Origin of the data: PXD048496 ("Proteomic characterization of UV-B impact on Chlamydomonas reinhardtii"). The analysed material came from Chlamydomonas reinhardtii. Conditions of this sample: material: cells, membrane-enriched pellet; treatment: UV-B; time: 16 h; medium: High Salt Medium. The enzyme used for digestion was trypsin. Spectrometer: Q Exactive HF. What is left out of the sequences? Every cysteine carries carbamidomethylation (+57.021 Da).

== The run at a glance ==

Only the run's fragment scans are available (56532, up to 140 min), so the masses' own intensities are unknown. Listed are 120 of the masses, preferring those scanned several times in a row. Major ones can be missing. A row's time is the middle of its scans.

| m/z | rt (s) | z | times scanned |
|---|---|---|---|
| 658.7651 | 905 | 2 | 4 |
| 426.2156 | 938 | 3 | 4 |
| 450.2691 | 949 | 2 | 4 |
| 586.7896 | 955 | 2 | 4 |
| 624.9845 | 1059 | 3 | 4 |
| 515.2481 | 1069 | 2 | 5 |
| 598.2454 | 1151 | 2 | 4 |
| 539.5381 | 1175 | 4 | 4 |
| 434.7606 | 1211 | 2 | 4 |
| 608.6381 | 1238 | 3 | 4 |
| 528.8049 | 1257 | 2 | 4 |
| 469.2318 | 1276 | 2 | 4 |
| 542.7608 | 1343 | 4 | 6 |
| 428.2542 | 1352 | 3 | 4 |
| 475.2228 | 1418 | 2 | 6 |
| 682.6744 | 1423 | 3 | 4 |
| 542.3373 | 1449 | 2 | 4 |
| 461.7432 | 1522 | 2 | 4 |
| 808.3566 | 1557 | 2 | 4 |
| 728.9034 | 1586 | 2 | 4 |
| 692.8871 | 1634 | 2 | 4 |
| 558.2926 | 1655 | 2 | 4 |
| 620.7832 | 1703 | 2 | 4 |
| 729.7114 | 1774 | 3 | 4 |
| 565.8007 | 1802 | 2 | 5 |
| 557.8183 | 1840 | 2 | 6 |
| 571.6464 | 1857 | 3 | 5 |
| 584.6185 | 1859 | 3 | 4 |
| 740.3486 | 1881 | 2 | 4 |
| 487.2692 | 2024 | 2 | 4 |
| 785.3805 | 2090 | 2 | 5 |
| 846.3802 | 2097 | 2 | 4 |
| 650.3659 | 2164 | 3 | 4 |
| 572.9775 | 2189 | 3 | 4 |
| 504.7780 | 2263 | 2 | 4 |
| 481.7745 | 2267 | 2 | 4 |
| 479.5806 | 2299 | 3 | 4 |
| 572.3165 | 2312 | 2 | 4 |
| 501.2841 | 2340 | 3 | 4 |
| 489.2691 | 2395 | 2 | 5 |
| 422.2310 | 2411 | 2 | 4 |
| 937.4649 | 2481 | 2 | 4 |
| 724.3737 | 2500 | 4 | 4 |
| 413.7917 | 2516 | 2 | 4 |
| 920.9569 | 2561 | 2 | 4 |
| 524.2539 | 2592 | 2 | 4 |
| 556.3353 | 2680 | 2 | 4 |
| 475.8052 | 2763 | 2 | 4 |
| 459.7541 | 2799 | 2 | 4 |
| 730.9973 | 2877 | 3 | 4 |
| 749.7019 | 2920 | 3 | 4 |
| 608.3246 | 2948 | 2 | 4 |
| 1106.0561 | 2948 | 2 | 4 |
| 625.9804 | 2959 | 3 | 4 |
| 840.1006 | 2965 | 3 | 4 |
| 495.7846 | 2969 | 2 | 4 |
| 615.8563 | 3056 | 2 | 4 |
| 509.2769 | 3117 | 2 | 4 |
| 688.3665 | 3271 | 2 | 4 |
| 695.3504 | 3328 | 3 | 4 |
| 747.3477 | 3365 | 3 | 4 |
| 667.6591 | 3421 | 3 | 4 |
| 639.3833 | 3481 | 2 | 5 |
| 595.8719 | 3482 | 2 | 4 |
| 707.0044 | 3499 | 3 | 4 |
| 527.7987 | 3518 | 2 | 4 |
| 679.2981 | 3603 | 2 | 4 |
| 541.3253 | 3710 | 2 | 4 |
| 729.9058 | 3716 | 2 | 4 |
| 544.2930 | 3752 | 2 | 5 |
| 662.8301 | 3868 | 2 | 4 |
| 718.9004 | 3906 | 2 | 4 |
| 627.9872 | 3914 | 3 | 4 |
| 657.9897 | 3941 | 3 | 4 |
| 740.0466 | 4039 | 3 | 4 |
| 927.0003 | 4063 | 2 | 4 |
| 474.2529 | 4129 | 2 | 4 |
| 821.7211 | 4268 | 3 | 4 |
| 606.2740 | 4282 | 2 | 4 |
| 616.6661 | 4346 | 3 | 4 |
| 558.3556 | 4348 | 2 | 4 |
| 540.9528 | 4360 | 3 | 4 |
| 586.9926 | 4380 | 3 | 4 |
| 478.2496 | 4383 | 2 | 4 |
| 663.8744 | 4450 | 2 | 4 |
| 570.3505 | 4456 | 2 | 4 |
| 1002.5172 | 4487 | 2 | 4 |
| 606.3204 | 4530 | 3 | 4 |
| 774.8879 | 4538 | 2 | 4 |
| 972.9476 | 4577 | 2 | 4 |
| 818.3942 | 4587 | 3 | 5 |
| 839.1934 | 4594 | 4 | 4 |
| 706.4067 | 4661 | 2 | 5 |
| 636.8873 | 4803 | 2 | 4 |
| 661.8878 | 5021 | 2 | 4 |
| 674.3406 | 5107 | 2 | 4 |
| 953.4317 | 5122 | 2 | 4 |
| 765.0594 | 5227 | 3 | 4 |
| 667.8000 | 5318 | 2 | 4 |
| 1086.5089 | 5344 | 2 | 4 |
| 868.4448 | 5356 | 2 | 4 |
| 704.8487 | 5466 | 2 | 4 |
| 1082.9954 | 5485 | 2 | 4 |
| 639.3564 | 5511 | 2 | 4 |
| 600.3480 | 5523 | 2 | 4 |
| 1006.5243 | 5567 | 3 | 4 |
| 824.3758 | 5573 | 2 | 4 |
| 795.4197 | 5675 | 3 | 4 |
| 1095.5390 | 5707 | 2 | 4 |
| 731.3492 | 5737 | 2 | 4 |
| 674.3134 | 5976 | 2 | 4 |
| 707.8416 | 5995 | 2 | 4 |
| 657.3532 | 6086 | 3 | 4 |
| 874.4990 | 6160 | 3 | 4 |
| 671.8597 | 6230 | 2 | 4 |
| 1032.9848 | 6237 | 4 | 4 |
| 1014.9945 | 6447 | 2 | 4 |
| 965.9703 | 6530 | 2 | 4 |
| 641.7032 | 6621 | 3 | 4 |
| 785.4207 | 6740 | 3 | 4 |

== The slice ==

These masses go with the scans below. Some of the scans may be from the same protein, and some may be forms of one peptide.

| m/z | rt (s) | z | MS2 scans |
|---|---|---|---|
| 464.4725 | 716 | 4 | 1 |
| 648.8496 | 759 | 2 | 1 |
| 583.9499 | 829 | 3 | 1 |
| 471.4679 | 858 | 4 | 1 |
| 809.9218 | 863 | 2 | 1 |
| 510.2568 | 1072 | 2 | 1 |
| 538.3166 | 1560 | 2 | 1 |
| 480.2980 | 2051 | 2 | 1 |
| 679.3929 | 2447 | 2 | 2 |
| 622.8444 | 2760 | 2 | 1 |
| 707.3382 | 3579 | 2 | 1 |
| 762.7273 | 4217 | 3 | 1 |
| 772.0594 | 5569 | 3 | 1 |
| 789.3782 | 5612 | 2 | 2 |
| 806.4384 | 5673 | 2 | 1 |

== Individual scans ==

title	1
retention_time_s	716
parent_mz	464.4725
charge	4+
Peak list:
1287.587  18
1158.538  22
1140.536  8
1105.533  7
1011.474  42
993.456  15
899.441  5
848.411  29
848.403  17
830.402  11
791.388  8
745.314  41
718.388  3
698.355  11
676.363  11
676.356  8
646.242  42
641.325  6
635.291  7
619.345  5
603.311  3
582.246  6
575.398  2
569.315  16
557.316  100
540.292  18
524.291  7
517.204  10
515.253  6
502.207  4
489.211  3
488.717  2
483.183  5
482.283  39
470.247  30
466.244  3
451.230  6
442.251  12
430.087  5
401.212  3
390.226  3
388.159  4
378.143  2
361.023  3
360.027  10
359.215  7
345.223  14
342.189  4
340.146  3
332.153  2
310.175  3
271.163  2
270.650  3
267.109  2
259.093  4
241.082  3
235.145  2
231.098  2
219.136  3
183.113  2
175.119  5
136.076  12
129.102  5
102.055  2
Assignments: 175.119 is y1 +R, 345.223 is y3 +GL, 482.283 is y4 +H, 619.345 is y5 +H, 310.175 is y5++, 676.363 is y6 +G, 791.388 is y7 +D, 848.411 is y8 +G, 1011.474 is y9 +Y, 388.159 is b3 +YSH, 517.204 is b4 +E, 646.242 is b5 +E, 745.314 is b6 +V, 830.402 is y8-H2O, 993.456 is y9-H2O, 489.211 is a4, 231.098 is int EE-CO, 241.082 is int EE-H2O, 259.093 is int EE, 267.109 is int HE, 483.183 is int SHEE, 102.055 is E immonium, 136.076 is Y immonium
Plausible peptides:
#1 YSHEEVVYGDGHHGLR (0.90)
From: Uncharacterized protein (CHLRE_07g349350v5, A8IU42)

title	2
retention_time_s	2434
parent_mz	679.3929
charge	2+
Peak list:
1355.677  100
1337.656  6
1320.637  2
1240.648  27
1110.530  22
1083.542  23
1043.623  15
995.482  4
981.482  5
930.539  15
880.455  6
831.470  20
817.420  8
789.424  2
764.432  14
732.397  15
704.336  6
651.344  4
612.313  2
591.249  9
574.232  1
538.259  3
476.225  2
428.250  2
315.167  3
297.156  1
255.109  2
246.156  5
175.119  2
Assignments: 175.119 is y1 +R, 732.397 is y8, 831.470 is y9 +V, 930.539 is y10 +V, 1043.623 is y11 +L, 315.167 is b3 +NSI, 428.250 is b4 +L, 297.156 is b3-H2O
Plausible peptides:
#1 NSILVVGATGTLGR (0.90)
From: NmrA-like domain-containing protein (CHLRE_02g142146v5, A8JDK2)

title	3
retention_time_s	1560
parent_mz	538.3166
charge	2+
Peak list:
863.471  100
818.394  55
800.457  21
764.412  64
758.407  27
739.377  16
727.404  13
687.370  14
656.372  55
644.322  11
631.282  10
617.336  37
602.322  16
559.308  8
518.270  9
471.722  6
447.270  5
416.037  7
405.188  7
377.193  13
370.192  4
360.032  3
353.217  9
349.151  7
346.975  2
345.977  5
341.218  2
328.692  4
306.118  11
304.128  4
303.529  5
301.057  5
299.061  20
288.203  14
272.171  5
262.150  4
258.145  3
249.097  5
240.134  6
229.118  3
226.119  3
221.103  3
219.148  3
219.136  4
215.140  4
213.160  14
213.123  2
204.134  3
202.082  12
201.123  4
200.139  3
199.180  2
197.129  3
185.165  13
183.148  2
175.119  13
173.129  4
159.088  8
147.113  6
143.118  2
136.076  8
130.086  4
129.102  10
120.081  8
Assignments: 175.119 is y1 +R, 518.270 is y4 +NTQ, 617.336 is y5 +V, 764.412 is y6 +F, 863.471 is y7 +V, 213.160 is b2 +VI, 185.165 is a2, 120.081 is F immonium
Plausible peptides:
#1 VIVFVNTQR (0.85)
From: DEAD-box ATP-dependent RNA helicase 21 (CHLRE_13g592150v5, A0A2K3D159)

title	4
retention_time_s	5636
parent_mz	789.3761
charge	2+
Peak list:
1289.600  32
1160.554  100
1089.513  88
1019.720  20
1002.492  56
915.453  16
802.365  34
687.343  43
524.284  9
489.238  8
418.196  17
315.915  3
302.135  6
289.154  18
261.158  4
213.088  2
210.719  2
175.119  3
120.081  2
Assignments: 175.119 is y1 +R, 524.284 is y4 +TTF, 687.343 is y5 +Y, 802.365 is y6 +D, 915.453 is y7 +L, 1002.492 is y8 +S, 1089.513 is y9 +S, 1160.554 is y10 +A, 1289.600 is y11 +E, 289.154 is b2 +(+27.99)-FL, 418.196 is b3 +E, 489.238 is b4 +A, 261.158 is a2, 120.081 is F immonium
Plausible peptides:
#1 (+27.99)-FLEASSLDYTTFR (0.85)
From: NmrA-like domain-containing protein (CHLRE_02g142146v5, A8JDK2)

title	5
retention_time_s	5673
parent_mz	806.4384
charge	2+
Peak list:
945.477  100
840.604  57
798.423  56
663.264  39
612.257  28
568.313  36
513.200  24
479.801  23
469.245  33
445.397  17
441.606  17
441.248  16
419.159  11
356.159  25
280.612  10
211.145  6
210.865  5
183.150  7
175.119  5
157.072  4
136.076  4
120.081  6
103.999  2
Assignments: 175.119 is y1 +R, 798.423 is y8, 356.159 is b3 +(-17.03)-QFP, 469.245 is b4 +I, 568.313 is b5 +V, 441.248 is a4, 183.150 is int PI-CO, 211.145 is int PI, 120.081 is F immonium
Plausible peptides:
#1 (-17.03)-QFPIVVFSHGLAGTR (0.90)
From: 1-alkyl-2-acetylglycerophosphocholine esterase (CHLRE_12g505400v5, A0A2K3D2Z9)

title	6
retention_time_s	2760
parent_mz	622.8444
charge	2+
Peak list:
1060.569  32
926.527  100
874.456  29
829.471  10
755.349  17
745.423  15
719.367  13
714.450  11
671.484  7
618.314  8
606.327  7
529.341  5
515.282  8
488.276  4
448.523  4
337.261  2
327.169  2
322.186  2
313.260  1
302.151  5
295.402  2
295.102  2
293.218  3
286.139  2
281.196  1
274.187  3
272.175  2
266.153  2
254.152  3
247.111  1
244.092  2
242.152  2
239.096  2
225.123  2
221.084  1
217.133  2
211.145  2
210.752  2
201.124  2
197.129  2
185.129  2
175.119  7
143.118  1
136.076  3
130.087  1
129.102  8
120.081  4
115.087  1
Assignments: 175.119 is y1 +R, 529.341 is y5, 745.423 is y7 +SE, 874.456 is y8 +E, 1060.569 is y10 +SV, 185.129 is b2 +LA, 254.152 is b3-H2O, 242.152 is int LGA
Plausible peptides:
#1 LASVESELGALR (0.70)
From: Uncharacterized protein (CHLRE_15g637282v5, A0A2K3CWJ8), if the peptide is right

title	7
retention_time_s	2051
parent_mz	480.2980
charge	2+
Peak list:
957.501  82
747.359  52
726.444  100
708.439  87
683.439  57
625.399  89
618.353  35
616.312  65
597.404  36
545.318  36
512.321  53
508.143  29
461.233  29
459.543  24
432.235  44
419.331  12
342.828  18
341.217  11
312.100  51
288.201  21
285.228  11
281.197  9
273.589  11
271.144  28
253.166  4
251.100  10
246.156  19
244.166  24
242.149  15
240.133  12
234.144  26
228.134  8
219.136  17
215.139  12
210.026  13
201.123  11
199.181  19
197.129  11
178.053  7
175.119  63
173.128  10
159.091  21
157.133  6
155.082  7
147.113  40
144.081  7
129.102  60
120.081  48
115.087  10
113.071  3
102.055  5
Assignments: 147.113 is y1 +K, 234.144 is y2 +S, 512.321 is b4, 625.399 is b5 +L, 726.444 is b6 +T, 129.102 is y1-H2O, 708.439 is b6-H2O, 597.404 is a5
Plausible peptides:
#1 (+27.99)-IRITLTSK (0.75)
#2 IRIT(+27.99)LTSK (0.05)
Localization is not certain.
From: Small ribosomal subunit protein uS10 domain-containing protein (CHLRE_16g660150v5, A0A2K3CTK0), if the peptide is right

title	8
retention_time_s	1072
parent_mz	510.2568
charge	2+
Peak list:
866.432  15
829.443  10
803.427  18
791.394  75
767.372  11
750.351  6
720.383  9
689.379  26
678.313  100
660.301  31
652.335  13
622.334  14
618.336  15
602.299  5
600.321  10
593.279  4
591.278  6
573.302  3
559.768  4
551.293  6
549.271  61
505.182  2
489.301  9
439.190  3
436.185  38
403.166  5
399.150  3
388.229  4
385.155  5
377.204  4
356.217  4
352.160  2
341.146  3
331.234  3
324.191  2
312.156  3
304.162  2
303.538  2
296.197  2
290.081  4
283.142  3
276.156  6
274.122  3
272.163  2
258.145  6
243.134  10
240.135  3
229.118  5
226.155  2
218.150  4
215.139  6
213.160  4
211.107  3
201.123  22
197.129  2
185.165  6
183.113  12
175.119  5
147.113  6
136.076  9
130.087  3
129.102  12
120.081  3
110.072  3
Assignments: 147.113 is y1 +K, 276.156 is y2 +E, 436.185 is y3 +C, 549.271 is y4 +L, 678.313 is y5 +E, 791.394 is y6 +I, 229.118 is b2 +EV, 129.102 is y1-H2O, 130.087 is y1-NH3, 258.145 is y2-H2O, 660.301 is y5-H2O, 211.107 is b2-H2O, 324.191 is b3-H2O, 201.123 is a2, 185.165 is int VI-CO, 213.160 is int VI, 215.139 is int IE-CO, 243.134 is int IE, 274.122 is int LC, 290.081 is int CE, 356.217 is int IEL, 385.155 is int ELC-H2O, 403.166 is int ELC
Plausible peptides:
#1 EVIELCEK (0.99)
From: NmrA-like domain-containing protein (CHLRE_02g142146v5, A8JDK2)

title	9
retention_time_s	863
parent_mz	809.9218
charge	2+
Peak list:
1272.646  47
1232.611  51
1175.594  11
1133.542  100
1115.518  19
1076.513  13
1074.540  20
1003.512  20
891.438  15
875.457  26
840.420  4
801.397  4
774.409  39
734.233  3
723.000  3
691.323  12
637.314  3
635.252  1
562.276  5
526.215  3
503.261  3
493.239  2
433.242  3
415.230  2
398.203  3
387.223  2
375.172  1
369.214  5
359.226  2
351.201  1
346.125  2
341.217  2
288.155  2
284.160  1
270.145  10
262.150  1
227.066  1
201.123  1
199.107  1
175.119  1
Assignments: 433.242 is y4, 562.276 is y5 +E, 691.323 is y6 +E, 891.438 is y8 +SI, 1076.513 is y10 +GQ, 1133.542 is y11 +G, 1232.611 is y12 +V, 201.123 is b2 +VT, 288.155 is b3 +S, 387.223 is b4 +V, 415.230 is y4-H2O, 1115.518 is y11-H2O, 270.145 is b3-H2O, 369.214 is b4-H2O, 359.226 is a4, 801.397 is parent-NH3++
Plausible peptides:
#1 VTSVVGGQSIEEQGTK (0.99)
From: DEAD-box ATP-dependent RNA helicase 21 (CHLRE_13g592150v5, A0A2K3D159)

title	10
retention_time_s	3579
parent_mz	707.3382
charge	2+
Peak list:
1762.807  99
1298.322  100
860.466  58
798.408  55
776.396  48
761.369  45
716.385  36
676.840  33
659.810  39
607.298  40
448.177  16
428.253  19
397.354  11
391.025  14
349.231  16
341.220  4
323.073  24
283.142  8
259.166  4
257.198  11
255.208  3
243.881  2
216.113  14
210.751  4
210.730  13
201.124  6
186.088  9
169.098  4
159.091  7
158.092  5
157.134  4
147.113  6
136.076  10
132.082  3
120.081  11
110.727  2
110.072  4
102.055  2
Assignments: nothing assigned
Plausible peptides: unknown

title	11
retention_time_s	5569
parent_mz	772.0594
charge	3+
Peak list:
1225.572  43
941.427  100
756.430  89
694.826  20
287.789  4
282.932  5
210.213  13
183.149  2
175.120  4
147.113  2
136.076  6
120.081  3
Assignments: 175.120 is y1 +R, 756.430 is y6, 941.427 is b8, 1225.572 is b11 +IGN, 694.826 is b12++ +Y, 120.081 is F immonium, 136.076 is Y immonium
Plausible peptides:
#1 (+27.99)-LCGFHQAVIGNYAVPILEER (0.30)
From: NmrA-like domain-containing protein (CHLRE_02g142146v5, A8JDK2), if the peptide is right

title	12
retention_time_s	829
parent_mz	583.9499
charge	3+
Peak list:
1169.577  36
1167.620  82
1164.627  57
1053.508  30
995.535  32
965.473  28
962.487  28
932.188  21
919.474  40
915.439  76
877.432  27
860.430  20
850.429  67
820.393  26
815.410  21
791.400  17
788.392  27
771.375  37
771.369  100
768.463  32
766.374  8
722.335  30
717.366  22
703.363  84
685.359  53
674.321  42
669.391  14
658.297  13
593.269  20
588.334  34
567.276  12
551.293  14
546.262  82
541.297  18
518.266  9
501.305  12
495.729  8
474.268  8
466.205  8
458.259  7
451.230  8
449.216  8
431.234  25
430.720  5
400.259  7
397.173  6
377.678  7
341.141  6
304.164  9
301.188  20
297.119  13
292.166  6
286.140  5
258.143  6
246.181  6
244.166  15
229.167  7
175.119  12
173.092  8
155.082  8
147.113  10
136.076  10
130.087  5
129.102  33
Assignments: 175.119 is y1 +R, 431.234 is y4 +AAN, 546.262 is y5 +D, 674.321 is y6 +Q, 771.375 is y7 +P, 292.166 is b2 +YK, 722.335 is b6, 377.678 is y7-NH3++, 449.216 is y9-H2O++, 258.143 is int LGS, 286.140 is int DLG, 136.076 is Y immonium
Plausible peptides:
#1 YKSVEDLGSPQDAANR (0.99)
From: PsbP C-terminal domain-containing protein (CHLRE_08g362900v5, A0A2K3DGM6)
Further peaks fit a co-eluting peptide: EANFDSTVGPK, charge 2, m/z 582.78; its peaks: 147.113 is y1, 244.166 is y2, 301.188 is y3, 501.305 is y5, 588.334 is y6, 703.363 is y7, 850.429 is y8

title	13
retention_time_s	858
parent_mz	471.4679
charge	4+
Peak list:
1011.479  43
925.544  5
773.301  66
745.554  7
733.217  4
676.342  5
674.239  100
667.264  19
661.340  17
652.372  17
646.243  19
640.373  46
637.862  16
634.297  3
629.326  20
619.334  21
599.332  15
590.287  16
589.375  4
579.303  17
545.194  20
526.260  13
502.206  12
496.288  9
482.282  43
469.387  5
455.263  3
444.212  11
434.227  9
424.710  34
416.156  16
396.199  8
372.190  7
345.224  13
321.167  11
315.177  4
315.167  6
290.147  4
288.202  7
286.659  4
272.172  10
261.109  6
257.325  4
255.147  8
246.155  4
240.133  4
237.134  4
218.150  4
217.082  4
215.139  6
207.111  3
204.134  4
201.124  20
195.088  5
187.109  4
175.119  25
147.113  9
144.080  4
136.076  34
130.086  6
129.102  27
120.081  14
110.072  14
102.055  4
Compared with scan 1, the neutral mass is about 27.98 Da heavier. Shared peaks include that scan's y1, y3, y4, y5 and y9. Shifted by that mass: that scan's b4 to 545.194, b5 to 674.239, b6 to 773.301.
Assignments: 175.119 is y1 +R, 288.202 is y2 +L, 345.224 is y3 +G, 482.282 is y4 +H, 619.334 is y5 +H, 396.199 is y7++ +DG, 424.710 is y8++ +G, 1011.479 is y9 +Y, 416.156 is b3 +(+27.99)-YSH, 545.194 is b4 +E, 674.239 is b5 +E, 773.301 is b6 +V, 646.243 is a5, 195.088 is int GH, 102.055 is E immonium, 110.072 is H immonium, 136.076 is Y immonium
Plausible peptides:
#1 (+27.99)-YSHEEVVYGDGHHGLR (0.85)
From: Uncharacterized protein (CHLRE_07g349350v5, A8IU42)

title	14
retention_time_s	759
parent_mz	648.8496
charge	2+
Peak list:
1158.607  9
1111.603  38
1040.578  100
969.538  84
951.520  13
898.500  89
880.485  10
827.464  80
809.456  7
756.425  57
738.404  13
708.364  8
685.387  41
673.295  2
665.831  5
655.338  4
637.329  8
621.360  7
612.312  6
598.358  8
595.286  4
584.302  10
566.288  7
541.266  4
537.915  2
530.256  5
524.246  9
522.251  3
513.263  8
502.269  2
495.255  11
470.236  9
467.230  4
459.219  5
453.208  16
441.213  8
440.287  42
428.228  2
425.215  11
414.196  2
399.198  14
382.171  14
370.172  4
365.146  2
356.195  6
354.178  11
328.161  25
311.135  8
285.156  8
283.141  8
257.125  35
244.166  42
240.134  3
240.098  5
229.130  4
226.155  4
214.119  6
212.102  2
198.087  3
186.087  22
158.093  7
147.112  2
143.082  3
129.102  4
Assignments: 147.112 is y1 +K, 244.166 is y2 +P, 440.287 is y4 +PV, 598.358 is y6 +GT, 685.387 is y7 +S, 756.425 is y8 +A, 827.464 is y9 +A, 898.500 is y10 +A, 969.538 is y11 +A, 1040.578 is y12 +A, 1111.603 is y13 +A, 186.087 is b2 +NA, 257.125 is b3 +A, 328.161 is b4 +A, 399.198 is b5 +A, 470.236 is b6 +A, 612.312 is b8 +AA, 129.102 is y1-H2O, 226.155 is y2-H2O, 809.456 is y9-H2O, 880.485 is y10-H2O, 951.520 is y11-H2O, 240.098 is b3-NH3, 311.135 is b4-NH3, 382.171 is b5-NH3, 453.208 is b6-NH3, 524.246 is b7-NH3, 595.286 is b8-NH3, 158.093 is a2, 229.130 is a3, 143.082 is int AA, 214.119 is int AAA, 285.156 is int AAAA
Plausible peptides:
#1 NAAAAAAASGTPVPK (0.99)
From: NmrA-like domain-containing protein (CHLRE_02g142146v5, A8JDK2)

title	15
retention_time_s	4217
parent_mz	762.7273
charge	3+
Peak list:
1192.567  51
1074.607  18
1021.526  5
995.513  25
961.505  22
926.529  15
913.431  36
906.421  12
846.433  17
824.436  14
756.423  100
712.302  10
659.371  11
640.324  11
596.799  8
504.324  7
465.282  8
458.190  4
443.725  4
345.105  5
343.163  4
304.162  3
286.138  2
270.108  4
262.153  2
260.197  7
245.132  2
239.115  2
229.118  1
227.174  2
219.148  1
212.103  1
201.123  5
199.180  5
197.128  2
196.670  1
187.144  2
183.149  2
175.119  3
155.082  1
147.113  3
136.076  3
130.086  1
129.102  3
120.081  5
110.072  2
Assignments: 175.119 is y1 +R, 304.162 is y2 +E, 659.371 is y5 +ILE, 756.423 is y6 +P, 926.529 is y8 +AV, 913.431 is b8, 110.072 is H immonium, 120.081 is F immonium, 136.076 is Y immonium
Plausible peptides:
#1 LCGFHQAVIGNYAVPILEER (0.90)
From: NmrA-like domain-containing protein (CHLRE_02g142146v5, A8JDK2)

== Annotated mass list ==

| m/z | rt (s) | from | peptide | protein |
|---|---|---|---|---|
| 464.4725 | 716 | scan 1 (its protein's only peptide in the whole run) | YSHEEVVYGDGHHGLR | Uncharacterized protein (A8IU42) (rests on one peptide) |
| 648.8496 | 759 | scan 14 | NAAAAAAASGTPVPK | NmrA-like domain-containing protein (A8JDK2) |
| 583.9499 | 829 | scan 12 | YKSVEDLGSPQDAANR | PsbP C-terminal domain-containing protein (A0A2K3DGM6) |
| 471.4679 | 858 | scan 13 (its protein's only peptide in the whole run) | (+27.99)-YSHEEVVYGDGHHGLR | Uncharacterized protein (A8IU42) (rests on one peptide) |
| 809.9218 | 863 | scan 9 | VTSVVGGQSIEEQGTK | DEAD-box ATP-dependent RNA helicase 21 (A0A2K3D159) |
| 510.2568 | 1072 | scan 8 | EVIELCEK | NmrA-like domain-containing protein (A8JDK2) |
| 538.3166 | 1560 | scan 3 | VIVFVNTQR | DEAD-box ATP-dependent RNA helicase 21 (A0A2K3D159) |
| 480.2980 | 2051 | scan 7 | (+27.99)-IRITLTSK (uncertain) | Small ribosomal subunit protein uS10 domain-containing protein (A0A2K3CTK0), if the peptide is right |
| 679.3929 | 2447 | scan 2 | NSILVVGATGTLGR | NmrA-like domain-containing protein (A8JDK2) |
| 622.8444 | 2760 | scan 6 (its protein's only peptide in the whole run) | LASVESELGALR (uncertain) | Uncharacterized protein (A0A2K3CWJ8), if the peptide is right (rests on one peptide) |
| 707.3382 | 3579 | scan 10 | unknown | - |
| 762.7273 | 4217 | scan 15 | LCGFHQAVIGNYAVPILEER | NmrA-like domain-containing protein (A8JDK2) |
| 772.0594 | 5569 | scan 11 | (+27.99)-LCGFHQAVIGNYAVPILEER (only a guess) | NmrA-like domain-containing protein (A8JDK2), if the peptide is right |
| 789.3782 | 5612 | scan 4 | (+27.99)-FLEASSLDYTTFR | NmrA-like domain-containing protein (A8JDK2) |
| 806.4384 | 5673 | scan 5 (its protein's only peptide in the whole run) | (-17.03)-QFPIVVFSHGLAGTR | 1-alkyl-2-acetylglycerophosphocholine esterase (A0A2K3D2Z9) (rests on one peptide) |

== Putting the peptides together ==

- Scans 2, 4, 8, 14 and 15: 5 peptides of NmrA-like domain-containing protein (CHLRE_02g142146v5, A8JDK2). These scans cover residues 39-67, 183-215 and 264-271 of its 372 residues. Scan 11 may belong here too.
- Scans 3 and 9: 2 peptides of DEAD-box ATP-dependent RNA helicase 21 (CHLRE_13g592150v5, A0A2K3D159). These scans cover residues 595-610 and 754-762 of its 907 residues.